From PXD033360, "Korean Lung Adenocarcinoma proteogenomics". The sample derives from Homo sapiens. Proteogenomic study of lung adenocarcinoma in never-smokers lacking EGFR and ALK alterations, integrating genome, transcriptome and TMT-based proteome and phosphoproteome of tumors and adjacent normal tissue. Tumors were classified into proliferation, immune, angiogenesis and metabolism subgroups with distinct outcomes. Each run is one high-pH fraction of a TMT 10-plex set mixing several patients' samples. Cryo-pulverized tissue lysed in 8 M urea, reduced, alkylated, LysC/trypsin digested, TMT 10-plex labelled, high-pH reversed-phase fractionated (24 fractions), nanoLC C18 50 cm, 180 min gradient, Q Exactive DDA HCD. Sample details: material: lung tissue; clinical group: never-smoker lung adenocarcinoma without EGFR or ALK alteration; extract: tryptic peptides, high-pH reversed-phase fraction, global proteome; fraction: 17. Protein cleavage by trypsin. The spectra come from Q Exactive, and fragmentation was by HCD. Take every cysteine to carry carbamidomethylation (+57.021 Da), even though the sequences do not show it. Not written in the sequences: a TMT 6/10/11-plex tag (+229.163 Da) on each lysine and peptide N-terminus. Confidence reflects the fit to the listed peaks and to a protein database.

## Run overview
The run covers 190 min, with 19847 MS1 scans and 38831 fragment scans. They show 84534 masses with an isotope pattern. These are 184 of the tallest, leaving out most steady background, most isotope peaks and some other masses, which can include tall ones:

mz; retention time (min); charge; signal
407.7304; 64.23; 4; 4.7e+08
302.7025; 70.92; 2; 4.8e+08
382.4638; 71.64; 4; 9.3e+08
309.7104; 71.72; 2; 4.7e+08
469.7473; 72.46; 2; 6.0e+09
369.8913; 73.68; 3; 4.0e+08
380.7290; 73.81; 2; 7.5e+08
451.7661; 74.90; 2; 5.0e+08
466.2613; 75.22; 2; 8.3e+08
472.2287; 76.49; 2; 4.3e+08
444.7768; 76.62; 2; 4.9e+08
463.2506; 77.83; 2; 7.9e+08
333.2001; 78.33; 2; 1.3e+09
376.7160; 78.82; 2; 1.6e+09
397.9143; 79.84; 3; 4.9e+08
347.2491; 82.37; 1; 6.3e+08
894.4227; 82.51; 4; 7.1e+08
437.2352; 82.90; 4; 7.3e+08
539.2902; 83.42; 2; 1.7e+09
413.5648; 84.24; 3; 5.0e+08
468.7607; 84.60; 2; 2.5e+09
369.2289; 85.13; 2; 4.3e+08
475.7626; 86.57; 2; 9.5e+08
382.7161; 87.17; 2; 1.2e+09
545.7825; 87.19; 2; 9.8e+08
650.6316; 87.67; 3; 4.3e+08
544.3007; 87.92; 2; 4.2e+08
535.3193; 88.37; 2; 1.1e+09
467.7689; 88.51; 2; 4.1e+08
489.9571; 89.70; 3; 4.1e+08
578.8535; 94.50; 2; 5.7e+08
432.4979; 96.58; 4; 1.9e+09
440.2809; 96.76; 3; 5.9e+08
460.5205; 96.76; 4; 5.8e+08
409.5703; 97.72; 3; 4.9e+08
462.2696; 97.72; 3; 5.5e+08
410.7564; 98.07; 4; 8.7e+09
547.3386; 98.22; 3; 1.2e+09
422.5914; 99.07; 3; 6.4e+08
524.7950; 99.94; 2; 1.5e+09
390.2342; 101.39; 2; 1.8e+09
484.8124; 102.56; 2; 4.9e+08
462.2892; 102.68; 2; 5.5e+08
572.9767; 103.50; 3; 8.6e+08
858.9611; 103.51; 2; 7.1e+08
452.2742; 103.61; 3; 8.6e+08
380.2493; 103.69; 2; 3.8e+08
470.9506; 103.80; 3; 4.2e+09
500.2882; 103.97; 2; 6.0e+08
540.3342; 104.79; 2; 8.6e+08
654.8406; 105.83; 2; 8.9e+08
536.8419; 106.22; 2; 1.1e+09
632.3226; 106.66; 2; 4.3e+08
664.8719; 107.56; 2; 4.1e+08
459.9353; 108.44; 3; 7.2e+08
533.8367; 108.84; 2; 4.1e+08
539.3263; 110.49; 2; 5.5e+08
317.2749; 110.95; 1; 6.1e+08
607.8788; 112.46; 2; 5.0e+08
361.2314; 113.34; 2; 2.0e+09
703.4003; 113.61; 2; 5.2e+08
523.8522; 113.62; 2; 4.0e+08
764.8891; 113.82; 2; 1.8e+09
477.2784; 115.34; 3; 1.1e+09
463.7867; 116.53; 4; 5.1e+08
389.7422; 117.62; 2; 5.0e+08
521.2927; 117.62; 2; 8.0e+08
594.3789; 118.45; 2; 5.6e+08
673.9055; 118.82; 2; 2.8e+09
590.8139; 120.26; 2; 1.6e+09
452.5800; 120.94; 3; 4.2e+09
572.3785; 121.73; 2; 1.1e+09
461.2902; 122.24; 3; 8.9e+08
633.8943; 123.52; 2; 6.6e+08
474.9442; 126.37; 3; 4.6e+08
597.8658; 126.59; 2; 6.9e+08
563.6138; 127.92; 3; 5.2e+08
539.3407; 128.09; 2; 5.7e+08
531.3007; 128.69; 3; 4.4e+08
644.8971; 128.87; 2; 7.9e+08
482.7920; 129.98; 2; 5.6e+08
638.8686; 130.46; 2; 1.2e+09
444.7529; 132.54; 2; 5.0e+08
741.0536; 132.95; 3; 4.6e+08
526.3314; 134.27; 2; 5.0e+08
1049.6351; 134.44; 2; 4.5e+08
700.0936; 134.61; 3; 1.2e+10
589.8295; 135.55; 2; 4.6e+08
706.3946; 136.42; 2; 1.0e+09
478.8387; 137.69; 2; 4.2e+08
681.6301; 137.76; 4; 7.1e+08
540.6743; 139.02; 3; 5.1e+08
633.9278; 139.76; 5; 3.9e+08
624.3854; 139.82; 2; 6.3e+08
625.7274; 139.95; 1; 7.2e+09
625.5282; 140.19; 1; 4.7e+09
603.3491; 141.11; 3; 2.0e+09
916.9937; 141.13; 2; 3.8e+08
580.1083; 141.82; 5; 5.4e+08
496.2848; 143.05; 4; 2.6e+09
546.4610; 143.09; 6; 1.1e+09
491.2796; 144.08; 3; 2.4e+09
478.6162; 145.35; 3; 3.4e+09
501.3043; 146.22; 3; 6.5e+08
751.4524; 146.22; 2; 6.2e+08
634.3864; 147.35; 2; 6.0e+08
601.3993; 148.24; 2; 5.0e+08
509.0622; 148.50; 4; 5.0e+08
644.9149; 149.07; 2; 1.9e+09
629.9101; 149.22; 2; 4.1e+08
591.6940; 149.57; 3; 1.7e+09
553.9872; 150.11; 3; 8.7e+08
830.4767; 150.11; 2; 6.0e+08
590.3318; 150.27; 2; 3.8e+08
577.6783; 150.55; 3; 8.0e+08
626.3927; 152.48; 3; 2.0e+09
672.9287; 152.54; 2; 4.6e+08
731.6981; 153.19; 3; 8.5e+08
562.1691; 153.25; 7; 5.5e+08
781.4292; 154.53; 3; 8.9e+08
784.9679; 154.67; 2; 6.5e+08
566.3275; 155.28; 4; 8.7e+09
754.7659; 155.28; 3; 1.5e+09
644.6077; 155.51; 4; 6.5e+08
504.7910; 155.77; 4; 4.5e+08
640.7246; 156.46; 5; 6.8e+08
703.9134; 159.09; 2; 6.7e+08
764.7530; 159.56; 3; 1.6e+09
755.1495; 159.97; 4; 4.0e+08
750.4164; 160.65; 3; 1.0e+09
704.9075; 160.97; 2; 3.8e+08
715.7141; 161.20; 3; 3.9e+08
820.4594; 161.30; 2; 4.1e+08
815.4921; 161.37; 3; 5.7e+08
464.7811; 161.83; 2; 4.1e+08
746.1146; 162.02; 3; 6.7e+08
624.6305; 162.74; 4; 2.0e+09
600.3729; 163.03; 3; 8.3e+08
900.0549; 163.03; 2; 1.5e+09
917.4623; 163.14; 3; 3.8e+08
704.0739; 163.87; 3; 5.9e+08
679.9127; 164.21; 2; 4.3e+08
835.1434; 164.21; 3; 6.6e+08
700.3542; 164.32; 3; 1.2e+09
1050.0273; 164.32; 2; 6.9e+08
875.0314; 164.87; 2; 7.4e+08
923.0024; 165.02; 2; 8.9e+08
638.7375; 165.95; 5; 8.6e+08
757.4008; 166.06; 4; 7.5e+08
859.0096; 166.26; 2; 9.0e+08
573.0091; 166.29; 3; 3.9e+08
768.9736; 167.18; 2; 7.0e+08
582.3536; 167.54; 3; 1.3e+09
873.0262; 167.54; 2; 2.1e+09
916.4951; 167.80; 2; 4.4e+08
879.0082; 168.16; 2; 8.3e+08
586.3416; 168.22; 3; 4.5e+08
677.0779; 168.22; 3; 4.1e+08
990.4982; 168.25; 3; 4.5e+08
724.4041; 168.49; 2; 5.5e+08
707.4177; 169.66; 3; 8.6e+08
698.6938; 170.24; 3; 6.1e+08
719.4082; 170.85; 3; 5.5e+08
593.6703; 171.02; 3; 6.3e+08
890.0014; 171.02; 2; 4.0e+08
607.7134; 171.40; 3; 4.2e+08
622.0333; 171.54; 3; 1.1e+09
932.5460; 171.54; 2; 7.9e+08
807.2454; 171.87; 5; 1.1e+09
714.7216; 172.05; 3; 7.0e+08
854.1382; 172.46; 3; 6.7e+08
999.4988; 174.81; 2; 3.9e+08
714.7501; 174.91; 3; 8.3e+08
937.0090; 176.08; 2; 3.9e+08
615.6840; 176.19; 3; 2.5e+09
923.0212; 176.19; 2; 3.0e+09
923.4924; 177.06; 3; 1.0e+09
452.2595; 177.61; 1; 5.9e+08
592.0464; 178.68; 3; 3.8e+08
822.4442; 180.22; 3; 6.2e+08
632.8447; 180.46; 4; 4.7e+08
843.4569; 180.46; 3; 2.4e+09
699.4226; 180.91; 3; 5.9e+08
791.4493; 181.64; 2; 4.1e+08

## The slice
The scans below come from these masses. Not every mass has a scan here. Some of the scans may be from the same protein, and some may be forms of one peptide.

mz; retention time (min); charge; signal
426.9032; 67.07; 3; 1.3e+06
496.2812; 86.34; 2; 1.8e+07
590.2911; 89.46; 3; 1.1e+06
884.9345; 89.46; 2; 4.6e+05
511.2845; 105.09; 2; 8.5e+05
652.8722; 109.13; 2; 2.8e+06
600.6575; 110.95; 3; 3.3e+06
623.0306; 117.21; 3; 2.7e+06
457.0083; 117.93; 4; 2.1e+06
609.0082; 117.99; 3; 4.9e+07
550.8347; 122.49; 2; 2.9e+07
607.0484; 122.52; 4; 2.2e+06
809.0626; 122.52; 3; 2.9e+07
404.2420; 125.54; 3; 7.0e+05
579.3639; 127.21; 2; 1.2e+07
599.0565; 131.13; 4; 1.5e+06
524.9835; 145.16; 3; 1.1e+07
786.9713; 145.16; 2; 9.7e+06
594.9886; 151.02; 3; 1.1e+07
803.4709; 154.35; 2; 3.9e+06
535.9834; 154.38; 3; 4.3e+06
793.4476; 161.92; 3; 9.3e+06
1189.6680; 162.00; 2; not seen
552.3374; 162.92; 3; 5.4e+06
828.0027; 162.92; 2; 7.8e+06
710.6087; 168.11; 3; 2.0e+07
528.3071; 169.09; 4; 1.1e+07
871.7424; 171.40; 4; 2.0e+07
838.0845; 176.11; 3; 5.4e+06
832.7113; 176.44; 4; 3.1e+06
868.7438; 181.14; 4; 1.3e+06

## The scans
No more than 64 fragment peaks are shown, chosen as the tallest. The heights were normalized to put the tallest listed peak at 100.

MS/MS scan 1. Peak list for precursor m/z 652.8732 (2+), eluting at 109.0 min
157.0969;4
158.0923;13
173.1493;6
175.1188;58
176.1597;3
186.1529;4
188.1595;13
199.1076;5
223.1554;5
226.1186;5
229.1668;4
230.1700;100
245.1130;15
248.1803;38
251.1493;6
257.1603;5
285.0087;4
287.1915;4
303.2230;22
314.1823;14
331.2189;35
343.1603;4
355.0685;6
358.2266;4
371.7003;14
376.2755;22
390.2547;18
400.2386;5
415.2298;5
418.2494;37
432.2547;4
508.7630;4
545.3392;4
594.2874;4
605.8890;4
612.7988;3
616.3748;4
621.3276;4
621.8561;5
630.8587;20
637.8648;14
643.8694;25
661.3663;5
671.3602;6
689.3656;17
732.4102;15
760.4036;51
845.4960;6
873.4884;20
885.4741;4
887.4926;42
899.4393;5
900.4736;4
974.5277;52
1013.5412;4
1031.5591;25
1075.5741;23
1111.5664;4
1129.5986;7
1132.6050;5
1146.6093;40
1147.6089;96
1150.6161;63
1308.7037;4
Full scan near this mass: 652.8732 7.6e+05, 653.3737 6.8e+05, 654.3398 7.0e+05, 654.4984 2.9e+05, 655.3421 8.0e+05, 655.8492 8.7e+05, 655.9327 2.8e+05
Suggested sequence: TSPSSALTGVR (prob. 0.99)
Interpreted peaks: 175.1188 y_1+; 432.2547 y_4+; 545.3392 y_5+; 616.3748 y_6+; 887.4926 y_9+; 331.2189 b_1+; 418.2494 b_2+; 689.3656 b_5+; 760.4036 b_6+; 873.4884 b_7+; 974.5277 b_8+; 1031.5591 b_9+; 158.0923 y_1-NH3+; 257.1603 y_2-NH3+; 314.1823 y_3-NH3+; 415.2298 y_4-NH3+; 400.2386 b_2-H2O+; 671.3602 b_5-H2O+; 1013.5412 b_9-H2O+; 303.2230 a_1+; 390.2547 a_2+; 661.3663 a_5+; 732.4102 a_6+; 845.4960 a_7+; 643.8694 precursor-H2O++; 157.0969 internal GV; 343.1603 internal PSSA; 230.1700 intact tag

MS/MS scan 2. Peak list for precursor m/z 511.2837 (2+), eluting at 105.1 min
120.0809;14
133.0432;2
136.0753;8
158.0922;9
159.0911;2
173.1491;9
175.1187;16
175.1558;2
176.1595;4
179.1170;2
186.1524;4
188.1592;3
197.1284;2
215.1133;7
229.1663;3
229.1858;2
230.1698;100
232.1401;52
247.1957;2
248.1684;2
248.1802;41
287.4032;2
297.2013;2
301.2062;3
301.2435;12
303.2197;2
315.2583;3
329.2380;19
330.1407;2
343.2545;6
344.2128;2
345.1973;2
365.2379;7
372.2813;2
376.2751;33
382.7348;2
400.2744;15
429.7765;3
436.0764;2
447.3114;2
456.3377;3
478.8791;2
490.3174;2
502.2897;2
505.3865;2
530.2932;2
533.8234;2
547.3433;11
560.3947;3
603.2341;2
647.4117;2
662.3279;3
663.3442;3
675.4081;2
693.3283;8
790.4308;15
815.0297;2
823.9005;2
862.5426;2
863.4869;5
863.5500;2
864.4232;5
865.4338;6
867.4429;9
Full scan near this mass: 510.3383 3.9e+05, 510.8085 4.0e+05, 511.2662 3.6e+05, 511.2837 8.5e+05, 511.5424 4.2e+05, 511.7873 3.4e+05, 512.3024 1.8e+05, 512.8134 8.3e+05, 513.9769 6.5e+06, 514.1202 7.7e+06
Suggested sequence: VAFQDGR (prob. 0.98)
Interpreted peaks: 175.1187 y_1+; 232.1401 y_2+; 693.3283 y_6+; 329.2380 b_1+; 400.2744 b_2+; 547.3433 b_3+; 675.4081 b_4+; 790.4308 b_5+; 158.0922 y_1-NH3+; 215.1133 y_2-NH3+; 330.1407 y_3-NH3+; 301.2435 a_1+; 372.2813 a_2+; 120.0809 imm. F; 230.1698 intact tag

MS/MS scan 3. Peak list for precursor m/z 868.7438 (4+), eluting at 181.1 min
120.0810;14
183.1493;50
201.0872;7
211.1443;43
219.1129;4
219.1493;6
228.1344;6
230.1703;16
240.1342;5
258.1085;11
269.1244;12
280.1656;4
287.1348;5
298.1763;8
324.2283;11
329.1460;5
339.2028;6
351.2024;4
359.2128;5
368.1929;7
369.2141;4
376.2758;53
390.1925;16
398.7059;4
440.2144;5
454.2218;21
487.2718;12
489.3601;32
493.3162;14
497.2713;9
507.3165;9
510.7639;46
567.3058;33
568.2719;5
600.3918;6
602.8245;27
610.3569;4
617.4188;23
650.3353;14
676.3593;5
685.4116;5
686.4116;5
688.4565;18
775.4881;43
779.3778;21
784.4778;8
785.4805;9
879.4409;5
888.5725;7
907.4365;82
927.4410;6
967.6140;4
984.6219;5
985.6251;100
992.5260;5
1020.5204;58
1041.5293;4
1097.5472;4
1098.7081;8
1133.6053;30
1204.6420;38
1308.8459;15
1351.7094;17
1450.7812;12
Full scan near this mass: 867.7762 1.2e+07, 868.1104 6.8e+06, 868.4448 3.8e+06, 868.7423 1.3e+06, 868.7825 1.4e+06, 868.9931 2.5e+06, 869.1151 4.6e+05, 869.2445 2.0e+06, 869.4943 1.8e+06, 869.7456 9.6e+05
Suggested sequence: EQYEQILAFVQGTVAEGAPIIPISAQLK (prob. 0.99)
Interpreted peaks: 376.2758 y_1+; 489.3601 y_2+; 617.4188 y_3+; 688.4565 y_4+; 775.4881 y_5+; 888.5725 y_6+; 985.6251 y_7+; 493.3162 y_7++; 1098.7081 y_8+; 1308.8459 y_10+; 359.2128 b_1+; 487.2718 b_2+; 650.3353 b_3+; 779.3778 b_4+; 907.4365 b_5+; 1020.5204 b_6+; 1133.6053 b_7+; 1204.6420 b_8+; 1351.7094 b_9+; 1450.7812 b_10+; 600.3918 y_3-NH3+; 967.6140 y_7-H2O+; 879.4409 a_5+; 992.5260 a_6+; 183.1493 internal PI-CO; 201.0872 internal AE; 211.1443 internal PI; 219.1129 internal AF; 228.1344 internal VQ; 258.1085 internal EQ; 269.1244 internal QGT-H2O; 280.1656 internal PIS-H2O; 287.1348 internal QGT; 298.1763 internal PIS; 324.2283 internal PII; 329.1460 internal AEGA; 339.2028 internal GAPI; 369.2141 internal PISA; 497.2713 internal PISAQ; 610.3569 internal PISAQL; 120.0810 imm. F; 230.1703 intact tag

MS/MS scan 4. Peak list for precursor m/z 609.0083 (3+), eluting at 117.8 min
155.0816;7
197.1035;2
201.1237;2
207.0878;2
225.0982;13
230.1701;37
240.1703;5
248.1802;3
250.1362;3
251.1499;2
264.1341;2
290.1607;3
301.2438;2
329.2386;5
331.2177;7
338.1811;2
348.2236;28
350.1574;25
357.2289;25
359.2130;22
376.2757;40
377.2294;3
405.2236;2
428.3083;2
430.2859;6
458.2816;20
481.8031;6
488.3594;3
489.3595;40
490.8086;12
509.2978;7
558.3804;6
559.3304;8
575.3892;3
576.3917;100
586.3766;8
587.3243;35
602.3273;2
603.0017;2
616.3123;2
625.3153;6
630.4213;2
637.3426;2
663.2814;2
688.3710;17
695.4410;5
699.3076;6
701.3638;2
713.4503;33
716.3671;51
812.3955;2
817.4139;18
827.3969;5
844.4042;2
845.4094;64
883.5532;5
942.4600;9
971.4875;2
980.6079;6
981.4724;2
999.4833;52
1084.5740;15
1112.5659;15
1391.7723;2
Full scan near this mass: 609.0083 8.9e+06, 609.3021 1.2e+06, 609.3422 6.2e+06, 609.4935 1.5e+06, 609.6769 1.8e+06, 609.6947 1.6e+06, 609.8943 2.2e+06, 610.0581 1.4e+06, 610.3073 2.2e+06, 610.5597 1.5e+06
Suggested sequence: EVEEEPGIHSLK (prob. 0.99)
Interpreted peaks: 376.2757 y_1+; 489.3595 y_2+; 576.3917 y_3+; 713.4503 y_4+; 357.2289 y_4++; 883.5532 y_6+; 980.6079 y_7+; 490.8086 y_7++; 359.2130 b_1+; 458.2816 b_2+; 587.3243 b_3+; 716.3671 b_4+; 845.4094 b_5+; 942.4600 b_6+; 999.4833 b_7+; 1112.5659 b_8+; 625.3153 b_9++; 558.3804 y_3-H2O+; 695.4410 y_4-H2O+; 348.2236 y_4-H2O++; 481.8031 y_7-H2O++; 827.3969 b_5-H2O+; 981.4724 b_7-H2O+; 616.3123 b_9-H2O++; 331.2177 a_1+; 430.2859 a_2+; 559.3304 a_3+; 688.3710 a_4+; 817.4139 a_5+; 971.4875 a_7+; 1084.5740 a_8+; 603.0017 precursor-H2O+++; 155.0816 internal PG; 197.1035 internal HS-CO; 201.1237 internal SL; 207.0878 internal HS-H2O; 225.0982 internal HS; 251.1499 internal IH; 338.1811 internal IHS; 405.2236 internal PGIH; 230.1701 intact tag

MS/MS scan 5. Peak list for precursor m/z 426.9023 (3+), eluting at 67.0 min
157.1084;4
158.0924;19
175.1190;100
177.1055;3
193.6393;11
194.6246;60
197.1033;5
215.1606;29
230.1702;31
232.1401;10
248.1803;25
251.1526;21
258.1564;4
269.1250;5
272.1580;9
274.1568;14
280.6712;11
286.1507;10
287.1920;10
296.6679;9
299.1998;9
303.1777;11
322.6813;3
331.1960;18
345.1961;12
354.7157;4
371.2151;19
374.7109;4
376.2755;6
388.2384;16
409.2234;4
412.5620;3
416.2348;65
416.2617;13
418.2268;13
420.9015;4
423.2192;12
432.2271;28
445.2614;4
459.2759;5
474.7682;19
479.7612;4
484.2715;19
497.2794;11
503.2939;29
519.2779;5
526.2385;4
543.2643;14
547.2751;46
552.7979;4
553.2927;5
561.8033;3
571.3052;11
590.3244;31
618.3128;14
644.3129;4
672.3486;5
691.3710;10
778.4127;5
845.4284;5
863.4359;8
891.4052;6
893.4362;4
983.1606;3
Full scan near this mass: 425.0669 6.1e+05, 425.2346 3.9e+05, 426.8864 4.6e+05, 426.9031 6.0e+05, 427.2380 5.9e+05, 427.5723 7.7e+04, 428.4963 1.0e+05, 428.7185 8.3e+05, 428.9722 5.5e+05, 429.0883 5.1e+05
Suggested sequence: RDSTSSLQR (prob. 0.99)
Interpreted peaks: 175.1190 y_1+; 303.1777 y_2+; 416.2617 y_3+; 503.2939 y_4+; 590.3244 y_5+; 691.3710 y_6+; 778.4127 y_7+; 893.4362 y_8+; 193.6393 b_1++; 251.1526 b_2++; 345.1961 b_4++; 863.4359 b_6+; 432.2271 b_6++; 552.7979 b_8++; 157.1084 y_1-H2O+; 158.0924 y_1-NH3+; 286.1507 y_2-NH3+; 484.2715 b_2-NH3+; 571.3052 b_3-NH3+; 672.3486 b_4-NH3+; 845.4284 b_6-H2O+; 423.2192 b_6-H2O++; 479.7612 b_7-H2O++; 420.9015 precursor-H2O+++; 230.1702 intact tag

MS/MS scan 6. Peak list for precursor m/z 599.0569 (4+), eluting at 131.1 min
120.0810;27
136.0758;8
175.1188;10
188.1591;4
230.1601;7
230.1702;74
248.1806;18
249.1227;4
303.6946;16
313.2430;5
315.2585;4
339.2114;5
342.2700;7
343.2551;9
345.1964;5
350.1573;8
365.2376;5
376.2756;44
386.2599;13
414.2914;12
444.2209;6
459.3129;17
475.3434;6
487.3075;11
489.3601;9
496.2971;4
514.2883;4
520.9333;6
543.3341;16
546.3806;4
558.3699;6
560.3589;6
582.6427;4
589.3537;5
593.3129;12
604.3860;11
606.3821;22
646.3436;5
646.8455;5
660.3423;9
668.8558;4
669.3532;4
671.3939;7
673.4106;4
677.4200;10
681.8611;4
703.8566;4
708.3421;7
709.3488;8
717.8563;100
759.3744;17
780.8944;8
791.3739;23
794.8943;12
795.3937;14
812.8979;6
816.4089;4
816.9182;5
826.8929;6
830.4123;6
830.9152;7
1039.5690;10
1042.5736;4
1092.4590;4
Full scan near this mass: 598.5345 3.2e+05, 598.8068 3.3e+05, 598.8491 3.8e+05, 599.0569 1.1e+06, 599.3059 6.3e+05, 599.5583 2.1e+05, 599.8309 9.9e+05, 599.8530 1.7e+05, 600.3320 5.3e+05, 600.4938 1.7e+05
Suggested sequence: LAEQAERYEDM[Oxidation]AAFM[Oxidation]K (prob. 0.90)
Interpreted peaks: 376.2756 y_1+; 343.2551 b_1+; 414.2914 b_2+; 543.3341 b_3+; 671.3939 b_4+; 514.2883 b_7++; 660.3423 b_9++; 717.8563 b_10++; 791.3739 b_11++; 826.8929 b_12++; 459.3129 y_2-CH4SO+; 606.3821 y_3-CH4SO+; 677.4200 y_4-CH4SO+; 709.3488 b_10-NH3++; 315.2585 a_1+; 120.0810 imm. F; 136.0758 imm. Y; 230.1702 intact tag

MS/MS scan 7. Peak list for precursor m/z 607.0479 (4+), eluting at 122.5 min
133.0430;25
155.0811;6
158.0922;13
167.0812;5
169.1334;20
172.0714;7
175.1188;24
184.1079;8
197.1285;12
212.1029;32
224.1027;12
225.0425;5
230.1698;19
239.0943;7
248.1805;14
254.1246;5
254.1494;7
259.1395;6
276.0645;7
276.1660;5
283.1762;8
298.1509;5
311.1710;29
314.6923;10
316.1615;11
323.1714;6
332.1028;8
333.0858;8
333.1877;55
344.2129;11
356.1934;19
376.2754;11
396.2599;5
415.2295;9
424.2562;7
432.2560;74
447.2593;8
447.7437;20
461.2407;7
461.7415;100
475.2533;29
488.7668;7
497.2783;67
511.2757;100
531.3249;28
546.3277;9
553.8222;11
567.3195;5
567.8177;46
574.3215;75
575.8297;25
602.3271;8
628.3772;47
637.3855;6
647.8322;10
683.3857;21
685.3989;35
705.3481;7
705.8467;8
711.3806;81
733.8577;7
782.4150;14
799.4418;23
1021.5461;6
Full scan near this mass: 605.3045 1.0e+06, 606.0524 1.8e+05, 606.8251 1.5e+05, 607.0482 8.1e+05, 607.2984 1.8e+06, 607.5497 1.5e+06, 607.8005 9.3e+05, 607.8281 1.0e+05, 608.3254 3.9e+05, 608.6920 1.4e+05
Suggested sequence: NMVHPNVICDGCNGPVVGTR (prob. 0.99)
Interpreted peaks: 175.1188 y_1+; 276.1660 y_2+; 333.1877 y_3+; 432.2560 y_4+; 531.3249 y_5+; 628.3772 y_6+; 314.6923 y_6++; 685.3989 y_7+; 799.4418 y_8+; 344.2129 b_1+; 475.2533 b_2+; 574.3215 b_3+; 711.3806 b_4+; 356.1934 b_4++; 461.7415 b_6++; 1021.5461 b_7+; 511.2757 b_7++; 567.8177 b_8++; 647.8322 b_9++; 705.3481 b_10++; 733.8577 b_11++; 158.0922 y_1-NH3+; 259.1395 y_2-NH3+; 316.1615 y_3-NH3+; 415.2295 y_4-NH3+; 782.4150 y_8-NH3+; 447.2593 a_2+; 546.3277 a_3+; 683.3857 a_4+; 155.0811 internal GP; 169.1334 internal PV-CO; 172.0714 internal NG; 184.1079 internal PN-CO; 197.1285 internal PV; 212.1029 internal PN; 254.1494 internal GPV; 276.0645 internal CD; 311.1710 internal PNV; 332.1028 internal GCN; 333.0858 internal CDG; 424.2562 internal PNVI; 133.0430 imm. C(cam); 230.1698 intact tag; 705.8467 b_10++ M+1

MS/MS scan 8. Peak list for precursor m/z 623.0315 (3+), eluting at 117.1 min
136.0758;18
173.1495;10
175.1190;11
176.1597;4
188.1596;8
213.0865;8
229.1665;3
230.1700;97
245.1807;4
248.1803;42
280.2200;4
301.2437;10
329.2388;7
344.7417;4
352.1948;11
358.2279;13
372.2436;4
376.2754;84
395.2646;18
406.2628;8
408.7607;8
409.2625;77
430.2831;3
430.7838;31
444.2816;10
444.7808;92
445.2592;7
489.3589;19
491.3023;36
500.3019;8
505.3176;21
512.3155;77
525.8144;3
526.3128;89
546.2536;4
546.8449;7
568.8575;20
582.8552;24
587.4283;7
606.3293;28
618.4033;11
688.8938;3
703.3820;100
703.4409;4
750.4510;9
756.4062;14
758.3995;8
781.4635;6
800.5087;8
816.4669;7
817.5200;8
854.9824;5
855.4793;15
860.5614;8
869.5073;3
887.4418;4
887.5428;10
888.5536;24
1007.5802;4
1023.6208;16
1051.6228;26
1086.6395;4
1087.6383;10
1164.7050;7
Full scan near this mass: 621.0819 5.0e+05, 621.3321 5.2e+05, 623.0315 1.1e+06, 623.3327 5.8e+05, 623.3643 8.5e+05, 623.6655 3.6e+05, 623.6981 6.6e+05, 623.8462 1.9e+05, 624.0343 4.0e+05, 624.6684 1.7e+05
Suggested sequence: KTEAYLPDDK (prob. 0.99)
Interpreted peaks: 376.2754 y_1+; 491.3023 y_2+; 606.3293 y_3+; 703.3820 y_4+; 352.1948 y_4++; 816.4669 y_5+; 587.4283 b_1+; 344.7417 b_2++; 817.5200 b_3+; 409.2625 b_3++; 888.5536 b_4+; 444.7808 b_4++; 1051.6228 b_5+; 526.3128 b_5++; 1164.7050 b_6+; 582.8552 b_6++; 688.8938 b_8++; 860.5614 a_4+; 1023.6208 a_5+; 213.0865 internal PD; 136.0758 imm. Y; 230.1700 intact tag

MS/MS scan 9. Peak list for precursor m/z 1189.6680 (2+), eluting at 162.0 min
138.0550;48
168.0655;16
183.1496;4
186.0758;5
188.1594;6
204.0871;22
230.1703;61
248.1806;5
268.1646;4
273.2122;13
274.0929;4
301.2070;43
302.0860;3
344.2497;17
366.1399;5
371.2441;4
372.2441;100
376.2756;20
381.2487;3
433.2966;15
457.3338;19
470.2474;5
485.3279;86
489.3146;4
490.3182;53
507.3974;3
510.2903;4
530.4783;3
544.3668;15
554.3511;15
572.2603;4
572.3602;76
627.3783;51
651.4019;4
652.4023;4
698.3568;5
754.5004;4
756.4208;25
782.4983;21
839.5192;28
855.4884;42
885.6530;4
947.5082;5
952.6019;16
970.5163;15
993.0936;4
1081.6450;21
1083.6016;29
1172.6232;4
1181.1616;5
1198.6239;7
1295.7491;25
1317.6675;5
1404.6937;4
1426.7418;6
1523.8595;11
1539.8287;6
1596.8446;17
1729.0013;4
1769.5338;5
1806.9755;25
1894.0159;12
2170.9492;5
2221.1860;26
Suggested sequence: AALSPLGIEVDIDVEHGGK (prob. 0.99)
Interpreted peaks: 376.2756 y_1+; 433.2966 y_2+; 490.3182 y_3+; 627.3783 y_4+; 756.4208 y_5+; 855.4884 y_6+; 970.5163 y_7+; 1083.6016 y_8+; 1198.6239 y_9+; 1426.7418 y_11+; 1539.8287 y_12+; 1596.8446 y_13+; 1806.9755 y_15+; 1894.0159 y_16+; 947.5082 y_16++; 301.2070 b_1+; 372.2441 b_2+; 485.3279 b_3+; 572.3602 b_4+; 782.4983 b_6+; 839.5192 b_7+; 952.6019 b_8+; 1081.6450 b_9+; 1295.7491 b_11+; 1523.8595 b_13+; 554.3511 b_4-H2O+; 651.4019 b_5-H2O+; 273.2122 a_1+; 344.2497 a_2+; 457.3338 a_3+; 544.3668 a_4+; 754.5004 a_6+; 1181.1616 precursor-NH3++; 268.1646 internal PLG; 381.2487 internal PLGI; 510.2903 internal PLGIE; 230.1703 intact tag

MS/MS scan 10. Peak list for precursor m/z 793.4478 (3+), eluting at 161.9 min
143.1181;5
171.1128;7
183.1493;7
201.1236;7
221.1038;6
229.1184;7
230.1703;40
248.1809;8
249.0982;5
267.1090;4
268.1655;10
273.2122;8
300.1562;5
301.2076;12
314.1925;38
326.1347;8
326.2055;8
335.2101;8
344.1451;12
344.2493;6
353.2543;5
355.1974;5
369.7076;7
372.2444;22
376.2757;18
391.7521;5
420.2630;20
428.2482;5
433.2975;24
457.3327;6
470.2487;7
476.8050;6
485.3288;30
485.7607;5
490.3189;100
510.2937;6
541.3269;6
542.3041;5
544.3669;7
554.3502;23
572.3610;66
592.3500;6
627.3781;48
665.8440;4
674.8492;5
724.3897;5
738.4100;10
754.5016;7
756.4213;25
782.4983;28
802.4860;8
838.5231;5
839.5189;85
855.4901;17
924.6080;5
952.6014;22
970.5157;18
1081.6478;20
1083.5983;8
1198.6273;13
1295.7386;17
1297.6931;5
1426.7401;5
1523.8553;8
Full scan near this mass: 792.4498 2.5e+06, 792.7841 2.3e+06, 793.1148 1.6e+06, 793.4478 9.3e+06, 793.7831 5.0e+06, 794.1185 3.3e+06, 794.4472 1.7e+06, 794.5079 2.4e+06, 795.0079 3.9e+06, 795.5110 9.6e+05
The same neutral mass as scan 9, in a different charge state and at about the same time. Shared peaks include scan 9's y_3+, y_4+, y_5+, y_6+, y_7+, y_8+, y_9+ and y_11+.
Suggested sequence: AALSPLGIEVDIDVEHGGK (prob. 0.99)
Interpreted peaks: 376.2757 y_1+; 433.2975 y_2+; 490.3189 y_3+; 627.3781 y_4+; 314.1925 y_4++; 756.4213 y_5+; 855.4901 y_6+; 428.2482 y_6++; 970.5157 y_7+; 485.7607 y_7++; 1083.5983 y_8+; 542.3041 y_8++; 1198.6273 y_9+; 1297.6931 y_10+; 1426.7401 y_11+; 301.2076 b_1+; 372.2444 b_2+; 485.3288 b_3+; 572.3610 b_4+; 782.4983 b_6+; 839.5189 b_7+; 952.6014 b_8+; 1081.6478 b_9+; 1295.7386 b_11+; 1523.8553 b_13+; 738.4100 y_5-H2O+; 369.7076 y_5-H2O++; 554.3502 b_4-H2O+; 273.2122 a_1+; 344.2493 a_2+; 457.3327 a_3+; 544.3669 a_4+; 754.5016 a_6+; 924.6080 a_8+; 143.1181 internal LG-CO; 171.1128 internal LG; 201.1236 internal LS; 229.1184 internal EV; 249.0982 internal EH-H2O; 267.1090 internal EH; 268.1655 internal PLG; 300.1562 internal GIE; 326.1347 internal EVD-H2O; 344.1451 internal EVD; 355.1974 internal SPLG; 510.2937 internal PLGIE; 230.1703 intact tag

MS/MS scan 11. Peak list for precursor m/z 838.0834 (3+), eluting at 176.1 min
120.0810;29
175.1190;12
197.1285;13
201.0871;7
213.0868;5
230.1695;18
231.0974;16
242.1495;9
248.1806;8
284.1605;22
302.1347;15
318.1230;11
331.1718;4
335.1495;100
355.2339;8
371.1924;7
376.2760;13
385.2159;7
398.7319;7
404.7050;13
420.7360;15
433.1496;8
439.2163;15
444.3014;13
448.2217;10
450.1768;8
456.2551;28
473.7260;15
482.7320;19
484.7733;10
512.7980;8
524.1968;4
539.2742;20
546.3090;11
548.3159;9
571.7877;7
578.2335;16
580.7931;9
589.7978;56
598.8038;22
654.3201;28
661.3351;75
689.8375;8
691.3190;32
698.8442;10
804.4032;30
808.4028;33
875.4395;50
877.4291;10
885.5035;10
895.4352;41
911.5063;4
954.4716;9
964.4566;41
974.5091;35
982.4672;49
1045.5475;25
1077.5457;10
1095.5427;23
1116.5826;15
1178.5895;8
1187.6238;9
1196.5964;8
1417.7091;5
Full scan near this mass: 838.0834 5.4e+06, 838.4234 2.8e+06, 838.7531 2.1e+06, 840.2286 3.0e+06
Suggested sequence: TSQDFSSLTEAAAVALIQDCR (prob. 0.90)
Interpreted peaks: 175.1190 y_1+; 335.1495 y_2+; 450.1768 y_3+; 578.2335 y_4+; 691.3190 y_5+; 804.4032 y_6+; 875.4395 y_7+; 974.5091 y_8+; 1045.5475 y_9+; 1116.5826 y_10+; 1187.6238 y_11+; 1417.7091 y_13+; 546.3090 b_3+; 661.3351 b_4+; 808.4028 b_5+; 895.4352 b_6+; 982.4672 b_7+; 1095.5427 b_8+; 1196.5964 b_9+; 318.1230 y_2-NH3+; 433.1496 y_3-NH3+; 877.4291 b_6-H2O+; 964.4566 b_7-H2O+; 1077.5457 b_8-H2O+; 1178.5895 b_9-H2O+; 954.4716 a_7+; 201.0871 internal EA; 213.0868 internal TE-H2O; 231.0974 internal TE; 242.1495 internal IQ; 302.1347 internal TEA; 355.2339 internal LIQ; 120.0810 imm. F; 230.1695 intact tag

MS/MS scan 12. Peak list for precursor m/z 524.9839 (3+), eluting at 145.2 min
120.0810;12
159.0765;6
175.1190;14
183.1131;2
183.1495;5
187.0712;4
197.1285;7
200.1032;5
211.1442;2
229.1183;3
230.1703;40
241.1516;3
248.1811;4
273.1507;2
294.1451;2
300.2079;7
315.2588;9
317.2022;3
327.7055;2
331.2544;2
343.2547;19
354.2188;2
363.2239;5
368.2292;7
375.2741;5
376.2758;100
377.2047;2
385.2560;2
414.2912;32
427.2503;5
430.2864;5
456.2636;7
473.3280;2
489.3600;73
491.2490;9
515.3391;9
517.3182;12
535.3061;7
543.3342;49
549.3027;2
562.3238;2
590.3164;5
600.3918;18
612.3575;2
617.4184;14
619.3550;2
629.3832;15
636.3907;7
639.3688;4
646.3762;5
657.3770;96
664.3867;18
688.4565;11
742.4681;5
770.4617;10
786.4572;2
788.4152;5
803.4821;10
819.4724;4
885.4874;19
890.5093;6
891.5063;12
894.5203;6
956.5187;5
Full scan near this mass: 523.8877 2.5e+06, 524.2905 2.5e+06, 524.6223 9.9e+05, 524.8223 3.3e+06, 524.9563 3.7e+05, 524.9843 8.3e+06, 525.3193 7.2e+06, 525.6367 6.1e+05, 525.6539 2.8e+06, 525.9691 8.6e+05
Suggested sequence: LAENIDAQLK (prob. 0.99)
Interpreted peaks: 376.2758 y_1+; 489.3600 y_2+; 617.4184 y_3+; 688.4565 y_4+; 803.4821 y_5+; 343.2547 b_1+; 414.2912 b_2+; 543.3342 b_3+; 657.3770 b_4+; 770.4617 b_5+; 885.4874 b_6+; 956.5187 b_7+; 600.3918 y_3-NH3+; 786.4572 y_5-NH3+; 639.3688 b_4-H2O+; 315.2588 a_1+; 515.3391 a_3+; 629.3832 a_4+; 742.4681 a_5+; 159.0765 internal DA-CO; 187.0712 internal DA; 200.1032 internal AQ; 229.1183 internal ID; 230.1703 intact tag

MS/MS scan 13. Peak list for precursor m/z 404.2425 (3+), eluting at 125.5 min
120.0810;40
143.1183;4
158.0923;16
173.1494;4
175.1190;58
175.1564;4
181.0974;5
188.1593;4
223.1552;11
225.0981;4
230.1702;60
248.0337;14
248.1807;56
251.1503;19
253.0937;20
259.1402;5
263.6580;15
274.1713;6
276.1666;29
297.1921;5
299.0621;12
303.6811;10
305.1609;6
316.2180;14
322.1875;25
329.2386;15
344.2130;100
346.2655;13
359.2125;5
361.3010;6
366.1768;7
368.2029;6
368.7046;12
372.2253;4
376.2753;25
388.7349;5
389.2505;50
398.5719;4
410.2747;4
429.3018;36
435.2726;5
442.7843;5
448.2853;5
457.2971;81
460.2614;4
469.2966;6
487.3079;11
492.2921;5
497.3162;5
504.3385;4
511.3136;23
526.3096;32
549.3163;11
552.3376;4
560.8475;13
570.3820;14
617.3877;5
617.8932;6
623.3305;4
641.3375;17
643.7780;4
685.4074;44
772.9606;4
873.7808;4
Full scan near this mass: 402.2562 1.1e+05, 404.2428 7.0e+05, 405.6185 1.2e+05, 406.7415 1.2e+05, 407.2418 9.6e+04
Suggested sequence: NLLDHLTR (prob. 0.99)
Interpreted peaks: 175.1190 y_1+; 276.1666 y_2+; 389.2505 y_3+; 526.3096 y_4+; 263.6580 y_4++; 641.3375 y_5+; 344.2130 b_1+; 457.2971 b_2+; 570.3820 b_3+; 685.4074 b_4+; 158.0923 y_1-NH3+; 259.1402 y_2-NH3+; 372.2253 y_3-NH3+; 623.3305 y_5-H2O+; 368.7046 y_6-H2O++; 316.2180 a_1+; 429.3018 a_2+; 223.1552 internal HL-CO; 225.0981 internal DH-CO; 251.1503 internal HL; 253.0937 internal DH; 366.1768 internal LDH; 230.1702 intact tag

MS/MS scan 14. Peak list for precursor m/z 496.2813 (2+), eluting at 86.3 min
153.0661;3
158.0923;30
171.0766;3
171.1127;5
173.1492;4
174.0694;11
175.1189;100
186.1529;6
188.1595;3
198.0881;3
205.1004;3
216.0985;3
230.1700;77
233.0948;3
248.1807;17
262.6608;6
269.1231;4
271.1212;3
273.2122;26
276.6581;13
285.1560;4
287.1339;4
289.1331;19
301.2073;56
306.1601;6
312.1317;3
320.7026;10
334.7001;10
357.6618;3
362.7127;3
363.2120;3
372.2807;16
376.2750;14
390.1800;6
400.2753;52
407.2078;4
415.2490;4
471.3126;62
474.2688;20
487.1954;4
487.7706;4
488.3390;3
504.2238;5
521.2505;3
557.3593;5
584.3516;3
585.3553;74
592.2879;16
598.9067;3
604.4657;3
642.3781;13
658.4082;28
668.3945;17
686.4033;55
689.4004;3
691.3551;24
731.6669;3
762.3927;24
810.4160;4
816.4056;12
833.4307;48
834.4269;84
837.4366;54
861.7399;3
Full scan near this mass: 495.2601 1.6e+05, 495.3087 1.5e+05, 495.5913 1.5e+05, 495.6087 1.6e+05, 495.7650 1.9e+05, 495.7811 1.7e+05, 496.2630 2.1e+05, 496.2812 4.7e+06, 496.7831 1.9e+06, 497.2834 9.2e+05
Suggested sequence: AVANTMR (prob. 0.99)
Interpreted peaks: 175.1189 y_1+; 306.1601 y_2+; 407.2078 y_3+; 521.2505 y_4+; 592.2879 y_5+; 691.3551 y_6+; 301.2073 b_1+; 400.2753 b_2+; 471.3126 b_3+; 585.3553 b_4+; 686.4033 b_5+; 158.0923 y_1-NH3+; 289.1331 y_2-NH3+; 390.1800 y_3-NH3+; 504.2238 y_4-NH3+; 668.3945 b_5-H2O+; 273.2122 a_1+; 372.2807 a_2+; 557.3593 a_4+; 658.4082 a_5+; 487.7706 precursor-NH3++; 171.1127 internal VA; 198.0881 internal NT-H2O; 205.1004 internal TM-CO; 216.0985 internal NT; 233.0948 internal TM; 269.1231 internal ANT-H2O; 285.1560 internal VAN; 287.1339 internal ANT; 230.1700 intact tag

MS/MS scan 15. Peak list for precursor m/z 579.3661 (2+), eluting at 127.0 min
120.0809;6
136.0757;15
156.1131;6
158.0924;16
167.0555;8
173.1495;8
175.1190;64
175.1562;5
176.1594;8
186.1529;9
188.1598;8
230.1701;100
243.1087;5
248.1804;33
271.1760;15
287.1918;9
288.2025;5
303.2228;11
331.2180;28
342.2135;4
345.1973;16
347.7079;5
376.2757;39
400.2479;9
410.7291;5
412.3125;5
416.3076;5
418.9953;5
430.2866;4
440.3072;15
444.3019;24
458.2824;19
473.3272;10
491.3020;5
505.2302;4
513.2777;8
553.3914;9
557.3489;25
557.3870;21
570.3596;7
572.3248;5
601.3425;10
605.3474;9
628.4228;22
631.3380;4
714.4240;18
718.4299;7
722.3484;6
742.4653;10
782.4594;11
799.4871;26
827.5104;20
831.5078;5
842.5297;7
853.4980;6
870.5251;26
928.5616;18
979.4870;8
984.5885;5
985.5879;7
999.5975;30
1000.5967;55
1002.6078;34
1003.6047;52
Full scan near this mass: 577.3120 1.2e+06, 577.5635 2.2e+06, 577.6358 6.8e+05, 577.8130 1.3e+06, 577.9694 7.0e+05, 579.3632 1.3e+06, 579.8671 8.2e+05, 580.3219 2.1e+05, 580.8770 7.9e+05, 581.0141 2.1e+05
Suggested sequence: TILANGALR (prob. 0.99)
Interpreted peaks: 175.1190 y_1+; 288.2025 y_2+; 601.3425 y_6+; 714.4240 y_7+; 827.5104 y_8+; 331.2180 b_1+; 444.3019 b_2+; 557.3870 b_3+; 628.4228 b_4+; 742.4653 b_5+; 799.4871 b_6+; 870.5251 b_7+; 158.0924 y_1-NH3+; 271.1760 y_2-NH3+; 342.2135 y_3-NH3+; 513.2777 y_5-NH3+; 782.4594 b_6-NH3+; 853.4980 b_7-NH3+; 303.2228 a_1+; 416.3076 a_2+; 842.5297 a_7+; 570.3596 precursor-H2O++; 243.1087 internal ANG; 230.1701 intact tag

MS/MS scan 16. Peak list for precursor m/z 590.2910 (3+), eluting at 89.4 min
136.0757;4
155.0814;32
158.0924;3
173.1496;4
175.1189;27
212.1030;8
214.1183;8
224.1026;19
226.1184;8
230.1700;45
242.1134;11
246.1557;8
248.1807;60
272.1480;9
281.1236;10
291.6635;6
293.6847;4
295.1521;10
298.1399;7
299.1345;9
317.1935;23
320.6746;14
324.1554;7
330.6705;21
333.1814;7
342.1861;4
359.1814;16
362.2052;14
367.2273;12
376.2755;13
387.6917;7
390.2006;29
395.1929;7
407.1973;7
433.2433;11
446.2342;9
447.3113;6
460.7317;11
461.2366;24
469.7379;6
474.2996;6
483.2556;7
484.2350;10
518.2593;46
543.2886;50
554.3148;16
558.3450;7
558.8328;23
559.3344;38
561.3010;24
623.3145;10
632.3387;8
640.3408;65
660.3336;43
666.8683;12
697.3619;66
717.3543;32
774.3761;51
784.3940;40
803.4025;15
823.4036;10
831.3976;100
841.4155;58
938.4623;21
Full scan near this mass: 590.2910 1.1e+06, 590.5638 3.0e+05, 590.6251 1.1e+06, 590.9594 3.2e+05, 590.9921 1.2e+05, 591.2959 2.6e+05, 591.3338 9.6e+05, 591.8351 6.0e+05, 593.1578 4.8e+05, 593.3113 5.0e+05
Suggested sequence: CAGAAGGGPGSGPPEAAR (prob. 0.99)
Interpreted peaks: 175.1189 y_1+; 246.1557 y_2+; 317.1935 y_3+; 446.2342 y_4+; 543.2886 y_5+; 272.1480 y_5++; 640.3408 y_6+; 320.6746 y_6++; 697.3619 y_7+; 784.3940 y_8+; 841.4155 y_9+; 938.4623 y_10+; 469.7379 y_10++; 390.2006 b_1+; 461.2366 b_2+; 518.2593 b_3+; 660.3336 b_5+; 717.3543 b_6+; 774.3761 b_7+; 831.3976 b_8+; 158.0924 y_1-NH3+; 623.3145 y_6-NH3+; 823.4036 y_9-H2O+; 460.7317 y_10-H2O++; 362.2052 a_1+; 433.2433 a_2+; 632.3387 a_5+; 803.4025 a_8+; 155.0814 internal GP; 212.1030 internal GGP; 224.1026 internal PGS-H2O; 242.1134 internal PGS; 298.1399 internal PEA; 299.1345 internal GPGS; 324.1554 internal PPE; 395.1929 internal PPEA; 230.1700 intact tag

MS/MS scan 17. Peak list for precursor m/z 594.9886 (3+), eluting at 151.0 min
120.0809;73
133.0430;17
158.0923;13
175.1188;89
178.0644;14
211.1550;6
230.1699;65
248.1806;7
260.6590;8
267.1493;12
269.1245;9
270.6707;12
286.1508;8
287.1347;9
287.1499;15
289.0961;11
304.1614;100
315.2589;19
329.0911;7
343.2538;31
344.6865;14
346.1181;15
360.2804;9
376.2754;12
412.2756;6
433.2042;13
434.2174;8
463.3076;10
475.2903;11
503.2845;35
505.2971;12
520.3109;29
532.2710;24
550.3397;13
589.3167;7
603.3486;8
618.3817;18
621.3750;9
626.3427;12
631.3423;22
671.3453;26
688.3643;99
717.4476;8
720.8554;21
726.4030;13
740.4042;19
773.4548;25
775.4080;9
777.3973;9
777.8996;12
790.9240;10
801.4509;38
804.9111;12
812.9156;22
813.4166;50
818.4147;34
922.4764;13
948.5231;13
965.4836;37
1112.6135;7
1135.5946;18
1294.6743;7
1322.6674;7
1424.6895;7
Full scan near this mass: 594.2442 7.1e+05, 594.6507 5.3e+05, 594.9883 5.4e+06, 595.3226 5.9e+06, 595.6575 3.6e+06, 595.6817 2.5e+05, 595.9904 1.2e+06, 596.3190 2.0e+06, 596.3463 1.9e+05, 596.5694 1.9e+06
Suggested sequence: LCQGLFFRVEER (prob. 0.99)
Interpreted peaks: 175.1188 y_1+; 304.1614 y_2+; 433.2042 y_3+; 532.2710 y_4+; 344.6865 y_5++; 720.8554 y_11++; 343.2538 b_1+; 503.2845 b_2+; 631.3423 b_3+; 688.3643 b_4+; 801.4509 b_5+; 948.5231 b_6+; 626.3427 b_8++; 740.4042 b_10++; 158.0923 y_1-NH3+; 286.1508 y_2-H2O+; 287.1347 y_2-NH3+; 818.4147 y_6-NH3+; 965.4836 y_7-NH3+; 1135.5946 y_9-NH3+; 315.2589 a_1+; 475.2903 a_2+; 603.3486 a_3+; 773.4548 a_5+; 589.3167 precursor-NH3+++; 289.0961 internal CQ; 346.1181 internal CQG; 120.0809 imm. F; 133.0430 imm. C(cam); 230.1699 intact tag

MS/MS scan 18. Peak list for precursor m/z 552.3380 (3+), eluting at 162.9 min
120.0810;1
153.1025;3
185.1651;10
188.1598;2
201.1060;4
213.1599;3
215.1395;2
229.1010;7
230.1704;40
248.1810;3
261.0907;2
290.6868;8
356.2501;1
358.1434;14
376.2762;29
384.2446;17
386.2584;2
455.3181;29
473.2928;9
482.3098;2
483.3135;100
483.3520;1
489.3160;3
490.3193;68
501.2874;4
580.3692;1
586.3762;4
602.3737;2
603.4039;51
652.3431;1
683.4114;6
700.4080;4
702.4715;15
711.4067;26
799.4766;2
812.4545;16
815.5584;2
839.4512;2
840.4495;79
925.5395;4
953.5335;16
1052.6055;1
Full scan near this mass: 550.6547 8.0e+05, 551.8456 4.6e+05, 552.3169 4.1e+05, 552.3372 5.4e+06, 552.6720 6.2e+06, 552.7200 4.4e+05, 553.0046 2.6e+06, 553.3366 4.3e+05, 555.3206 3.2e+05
Suggested sequence: PGVPMEIVLNK (prob. 0.99)
Interpreted peaks: 376.2762 y_1+; 490.3193 y_2+; 603.4039 y_3+; 702.4715 y_4+; 815.5584 y_5+; 384.2446 b_2+; 483.3135 b_3+; 580.3692 b_4+; 711.4067 b_5+; 840.4495 b_6+; 953.5335 b_7+; 1052.6055 b_8+; 473.2928 y_2-NH3+; 586.3762 y_3-NH3+; 356.2501 a_2+; 455.3181 a_3+; 683.4114 a_5+; 812.4545 a_6+; 925.5395 a_7+; 185.1651 internal IV-CO; 201.1060 internal PM-CO; 213.1599 internal IV; 229.1010 internal PM; 261.0907 internal ME; 358.1434 internal PME; 230.1704 intact tag

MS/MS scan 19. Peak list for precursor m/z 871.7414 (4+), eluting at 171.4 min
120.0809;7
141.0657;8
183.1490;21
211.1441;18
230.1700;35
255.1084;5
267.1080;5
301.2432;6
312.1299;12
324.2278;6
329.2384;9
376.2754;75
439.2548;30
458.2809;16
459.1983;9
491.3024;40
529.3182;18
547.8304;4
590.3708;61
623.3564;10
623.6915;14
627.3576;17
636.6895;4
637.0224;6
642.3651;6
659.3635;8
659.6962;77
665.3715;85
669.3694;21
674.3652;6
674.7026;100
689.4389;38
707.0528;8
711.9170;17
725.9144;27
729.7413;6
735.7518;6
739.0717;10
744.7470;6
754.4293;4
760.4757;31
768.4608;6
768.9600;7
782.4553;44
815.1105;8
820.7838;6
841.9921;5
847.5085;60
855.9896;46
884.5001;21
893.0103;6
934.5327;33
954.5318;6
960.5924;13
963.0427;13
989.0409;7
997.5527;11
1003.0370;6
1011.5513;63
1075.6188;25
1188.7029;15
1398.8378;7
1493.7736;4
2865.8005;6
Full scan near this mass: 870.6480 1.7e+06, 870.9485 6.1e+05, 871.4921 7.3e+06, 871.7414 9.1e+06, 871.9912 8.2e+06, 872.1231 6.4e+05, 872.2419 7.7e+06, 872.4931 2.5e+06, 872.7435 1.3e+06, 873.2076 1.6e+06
Suggested sequence: VEAPQALRENILFGM[Oxidation]GNPLLDISAVVDK (prob. 0.99)
Interpreted peaks: 376.2754 y_1+; 491.3024 y_2+; 590.3708 y_3+; 689.4389 y_4+; 760.4757 y_5+; 847.5085 y_6+; 960.5924 y_7+; 1075.6188 y_8+; 1188.7029 y_9+; 1398.8378 y_11+; 329.2384 b_1+; 458.2809 b_2+; 529.3182 b_3+; 754.4293 b_5+; 547.8304 b_8++; 669.3694 b_10++; 725.9144 b_11++; 782.4553 b_12++; 855.9896 b_13++; 884.5001 b_14++; 301.2432 a_1+; 183.1490 internal PL-CO; 211.1441 internal PL; 324.2278 internal PLL; 439.2548 internal PLLD; 120.0809 imm. F; 230.1700 intact tag

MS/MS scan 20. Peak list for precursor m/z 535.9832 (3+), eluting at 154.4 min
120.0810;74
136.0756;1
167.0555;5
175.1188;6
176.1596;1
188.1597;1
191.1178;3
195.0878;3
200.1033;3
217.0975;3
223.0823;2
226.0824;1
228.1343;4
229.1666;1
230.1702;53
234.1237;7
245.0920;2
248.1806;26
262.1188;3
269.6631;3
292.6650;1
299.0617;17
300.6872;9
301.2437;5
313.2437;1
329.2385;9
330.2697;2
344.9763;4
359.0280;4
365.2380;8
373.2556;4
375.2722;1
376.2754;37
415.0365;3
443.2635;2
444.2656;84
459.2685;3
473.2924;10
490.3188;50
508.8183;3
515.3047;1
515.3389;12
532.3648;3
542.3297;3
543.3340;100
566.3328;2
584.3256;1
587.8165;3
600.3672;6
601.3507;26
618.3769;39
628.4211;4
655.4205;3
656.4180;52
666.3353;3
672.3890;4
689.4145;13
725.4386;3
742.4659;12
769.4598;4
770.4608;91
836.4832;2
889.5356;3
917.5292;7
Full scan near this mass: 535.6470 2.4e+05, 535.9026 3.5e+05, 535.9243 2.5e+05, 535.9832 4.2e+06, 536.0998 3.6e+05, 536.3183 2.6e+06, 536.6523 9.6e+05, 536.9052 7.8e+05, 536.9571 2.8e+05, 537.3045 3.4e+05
Suggested sequence: VDVINFAQNK (prob. 0.99)
Interpreted peaks: 376.2754 y_1+; 490.3188 y_2+; 618.3769 y_3+; 689.4145 y_4+; 836.4832 y_5+; 329.2385 b_1+; 444.2656 b_2+; 543.3340 b_3+; 656.4180 b_4+; 770.4608 b_5+; 917.5292 b_6+; 473.2924 y_2-NH3+; 600.3672 y_3-H2O+; 601.3507 y_3-NH3+; 672.3890 y_4-NH3+; 301.2437 a_1+; 515.3389 a_3+; 628.4211 a_4+; 742.4659 a_5+; 889.5356 a_6+; 200.1033 internal AQ; 228.1343 internal IN; 234.1237 internal NF-CO; 262.1188 internal NF; 120.0810 imm. F; 230.1702 intact tag

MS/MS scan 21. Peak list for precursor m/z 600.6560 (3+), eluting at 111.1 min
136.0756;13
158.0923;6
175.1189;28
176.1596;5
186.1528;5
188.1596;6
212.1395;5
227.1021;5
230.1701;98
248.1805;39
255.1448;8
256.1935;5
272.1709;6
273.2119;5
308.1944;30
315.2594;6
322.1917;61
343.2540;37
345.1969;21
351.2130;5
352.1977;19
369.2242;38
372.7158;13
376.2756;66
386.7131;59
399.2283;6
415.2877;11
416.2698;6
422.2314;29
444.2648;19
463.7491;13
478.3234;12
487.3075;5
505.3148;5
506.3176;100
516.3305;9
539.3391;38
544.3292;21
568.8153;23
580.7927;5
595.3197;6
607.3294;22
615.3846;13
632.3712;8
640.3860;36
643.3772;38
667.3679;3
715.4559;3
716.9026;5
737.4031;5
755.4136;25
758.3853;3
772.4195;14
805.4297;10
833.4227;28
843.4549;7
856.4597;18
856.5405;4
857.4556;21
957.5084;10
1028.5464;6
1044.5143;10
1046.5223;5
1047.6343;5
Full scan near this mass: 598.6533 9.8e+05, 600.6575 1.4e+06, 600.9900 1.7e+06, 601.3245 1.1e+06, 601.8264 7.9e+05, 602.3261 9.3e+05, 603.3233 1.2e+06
Suggested sequence: LYHEATTDTYK (prob. 0.99)
Interpreted peaks: 376.2756 y_1+; 539.3391 y_2+; 640.3860 y_3+; 755.4136 y_4+; 856.4597 y_5+; 957.5084 y_6+; 1028.5464 y_7+; 343.2540 b_1+; 506.3176 b_2+; 643.3772 b_3+; 322.1917 b_3++; 772.4195 b_4+; 386.7131 b_4++; 843.4549 b_5+; 422.2314 b_5++; 580.7927 b_8++; 737.4031 y_4-H2O+; 463.7491 b_6-H2O++; 315.2594 a_1+; 478.3234 a_2+; 615.3846 a_3+; 136.0756 imm. Y; 230.1701 intact tag
Likely interfering peptide: DVYPEPPR, 2+, precursor 601.32. Ions: 175.1189 y_1+; 272.1709 y_2+; 369.2242 y_3+; 444.2648 b_2+; 595.3197 y_5+; 607.3294 b_3+; 758.3853 y_6+; 833.4227 b_5+; 857.4556 y_7+

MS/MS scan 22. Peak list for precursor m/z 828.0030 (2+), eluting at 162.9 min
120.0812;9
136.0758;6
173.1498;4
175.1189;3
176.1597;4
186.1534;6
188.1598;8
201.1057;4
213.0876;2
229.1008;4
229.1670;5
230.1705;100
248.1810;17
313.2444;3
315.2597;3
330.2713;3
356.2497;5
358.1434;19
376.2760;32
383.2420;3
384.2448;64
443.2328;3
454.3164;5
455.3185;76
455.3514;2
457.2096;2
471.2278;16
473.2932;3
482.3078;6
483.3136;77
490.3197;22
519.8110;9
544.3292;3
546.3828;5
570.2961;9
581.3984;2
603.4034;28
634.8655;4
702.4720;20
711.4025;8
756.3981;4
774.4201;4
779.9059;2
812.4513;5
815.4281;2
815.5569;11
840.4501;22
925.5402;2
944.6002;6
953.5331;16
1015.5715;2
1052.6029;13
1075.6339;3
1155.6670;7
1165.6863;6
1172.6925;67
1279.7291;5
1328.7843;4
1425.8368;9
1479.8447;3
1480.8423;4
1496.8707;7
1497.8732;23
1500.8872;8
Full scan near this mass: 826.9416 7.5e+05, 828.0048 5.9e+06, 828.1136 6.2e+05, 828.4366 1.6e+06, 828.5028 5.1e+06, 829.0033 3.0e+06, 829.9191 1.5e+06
Same neutral mass as scan 18, in a different charge state and at about the same time. Recurring here: scan 18's b_6+, b_7+, b_8+, y_1+, y_2+, y_3+, y_4+ and y_5+.
Suggested sequence: PGVPMEIVLNK (prob. 0.99)
Interpreted peaks: 376.2760 y_1+; 490.3197 y_2+; 603.4034 y_3+; 702.4720 y_4+; 815.5569 y_5+; 944.6002 y_6+; 1075.6339 y_7+; 1172.6925 y_8+; 1328.7843 y_10+; 384.2448 b_2+; 483.3136 b_3+; 711.4025 b_5+; 840.4501 b_6+; 953.5331 b_7+; 1052.6029 b_8+; 1165.6863 b_9+; 1279.7291 b_10+; 473.2932 y_2-NH3+; 1155.6670 y_8-NH3+; 356.2497 a_2+; 455.3185 a_3+; 812.4513 a_6+; 925.5402 a_7+; 201.1057 internal PM-CO; 229.1008 internal PM; 358.1434 internal PME; 457.2096 internal VPME; 471.2278 internal PMEI; 570.2961 internal PMEIV; 230.1705 intact tag

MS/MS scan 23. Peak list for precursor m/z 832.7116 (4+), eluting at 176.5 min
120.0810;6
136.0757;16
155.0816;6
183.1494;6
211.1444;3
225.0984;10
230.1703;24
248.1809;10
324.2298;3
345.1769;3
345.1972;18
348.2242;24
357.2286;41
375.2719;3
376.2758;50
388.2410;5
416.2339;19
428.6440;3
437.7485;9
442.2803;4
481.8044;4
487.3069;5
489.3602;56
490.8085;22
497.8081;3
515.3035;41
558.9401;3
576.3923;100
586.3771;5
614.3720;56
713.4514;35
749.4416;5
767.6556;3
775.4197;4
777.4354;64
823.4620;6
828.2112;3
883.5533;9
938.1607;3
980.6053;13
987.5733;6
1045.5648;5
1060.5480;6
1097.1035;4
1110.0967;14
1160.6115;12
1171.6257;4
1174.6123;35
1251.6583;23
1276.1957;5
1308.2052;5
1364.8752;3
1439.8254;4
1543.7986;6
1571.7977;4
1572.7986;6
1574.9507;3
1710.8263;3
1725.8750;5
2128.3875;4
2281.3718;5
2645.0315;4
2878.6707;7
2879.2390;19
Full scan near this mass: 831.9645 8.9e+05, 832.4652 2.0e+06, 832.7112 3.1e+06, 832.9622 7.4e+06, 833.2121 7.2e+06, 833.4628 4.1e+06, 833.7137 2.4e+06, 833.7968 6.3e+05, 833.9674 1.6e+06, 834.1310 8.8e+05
Compared with scan 4, the neutral mass is about 1502.81 Da heavier. Recurring here: scan 4's y_1+, y_2+, y_3+, y_4+, y_4++, y_6+, y_7+ and y_7++.
Suggested sequence: DAVVYPILVEFTREVEEEPGIHSLK (prob. 0.99)
Interpreted peaks: 376.2758 y_1+; 489.3602 y_2+; 576.3923 y_3+; 713.4514 y_4+; 357.2286 y_4++; 883.5533 y_6+; 442.2803 y_6++; 980.6053 y_7+; 490.8085 y_7++; 1276.1957 y_20++; 345.1972 b_1+; 416.2339 b_2+; 515.3035 b_3+; 614.3720 b_4+; 777.4354 b_5+; 987.5733 b_7+; 1045.5648 b_16++; 1110.0967 b_17++; 1174.6123 b_18++; 1251.6583 b_20++; 1308.2052 b_21++; 348.2242 y_4-H2O++; 481.8044 y_7-H2O++; 388.2410 a_2+; 487.3069 a_3+; 586.3771 a_4+; 749.4416 a_5+; 828.2112 precursor-H2O++++; 155.0816 internal PG; 183.1494 internal PI-CO; 211.1444 internal PI; 225.0984 internal HS; 324.2298 internal PIL; 120.0810 imm. F; 136.0757 imm. Y; 230.1703 intact tag

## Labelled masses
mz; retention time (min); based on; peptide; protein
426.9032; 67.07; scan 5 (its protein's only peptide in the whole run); RDSTSSLQR; RHBDF1 (rests on one peptide)
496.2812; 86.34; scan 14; AVANTMR; CCT5
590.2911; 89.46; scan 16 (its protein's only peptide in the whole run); CAGAAGGGPGSGPPEAAR; REPS2 (rests on one peptide)
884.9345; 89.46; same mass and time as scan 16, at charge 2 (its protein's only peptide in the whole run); CAGAAGGGPGSGPPEAAR; REPS2 (rests on one peptide)
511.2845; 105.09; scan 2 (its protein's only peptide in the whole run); VAFQDGR; CETP (rests on one peptide)
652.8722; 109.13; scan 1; TSPSSALTGVR; GDPGP1
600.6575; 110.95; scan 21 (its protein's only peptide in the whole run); LYHEATTDTYK; TMEM70 (rests on one peptide)
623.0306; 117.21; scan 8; KTEAYLPDDK; SEC16A
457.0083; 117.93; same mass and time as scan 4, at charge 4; EVEEEPGIHSLK; HYOU1
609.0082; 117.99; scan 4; EVEEEPGIHSLK; HYOU1
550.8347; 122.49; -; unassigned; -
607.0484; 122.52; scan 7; NMVHPNVICDGCNGPVVGTR; SQSTM1
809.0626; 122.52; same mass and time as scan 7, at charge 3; NMVHPNVICDGCNGPVVGTR; SQSTM1
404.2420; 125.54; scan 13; NLLDHLTR; INTS6
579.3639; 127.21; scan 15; TILANGALR; EIF2B2
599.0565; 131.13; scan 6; LAEQAERYEDM[Oxidation]AAFM[Oxidation]K; SFN
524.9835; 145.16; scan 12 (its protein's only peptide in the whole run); LAENIDAQLK; NUP62 (rests on one peptide)
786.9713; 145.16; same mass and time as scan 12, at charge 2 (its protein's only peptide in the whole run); LAENIDAQLK; NUP62 (rests on one peptide)
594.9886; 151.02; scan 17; LCQGLFFRVEER; HYOU1
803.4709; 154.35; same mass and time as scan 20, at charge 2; VDVINFAQNK; SEC16A
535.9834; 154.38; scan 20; VDVINFAQNK; SEC16A
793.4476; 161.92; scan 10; AALSPLGIEVDIDVEHGGK; SQSTM1
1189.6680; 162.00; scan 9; AALSPLGIEVDIDVEHGGK; SQSTM1
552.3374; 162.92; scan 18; PGVPMEIVLNK; HYOU1
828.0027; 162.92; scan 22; PGVPMEIVLNK; HYOU1
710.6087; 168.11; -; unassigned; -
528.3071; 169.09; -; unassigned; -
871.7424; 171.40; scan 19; VEAPQALRENILFGM[Oxidation]GNPLLDISAVVDK; ADK
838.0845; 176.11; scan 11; TSQDFSSLTEAAAVALIQDCR; GDPGP1
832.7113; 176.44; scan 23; DAVVYPILVEFTREVEEEPGIHSLK; HYOU1
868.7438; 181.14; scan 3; EQYEQILAFVQGTVAEGAPIIPISAQLK; EIF2S3B (or a close relative)

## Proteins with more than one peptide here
- Scans 1 and 11: 2 peptides of GDP-D-glucose phosphorylase 1 (GDPGP1, Q6ZNW5). These scans cover residues 300-310 and 343-363 of its 385 residues.
- Scans 4, 17, 18, 22 and 23: 4 peptides of Hypoxia up-regulated protein 1 (HYOU1, Q9Y4L1). These scans cover residues 52-62, 439-463 and 804-815 of its 999 residues.
- Scans 7, 9 and 10: 2 peptides of Sequestosome-1 (SQSTM1, Q13501). These scans cover residues 120-139 and 246-264 of its 440 residues.
- Scans 8 and 20: 2 peptides of Protein transport protein Sec16A (SEC16A, O15027). These scans cover residues 1509-1518 and 2118-2127 of its 2357 residues.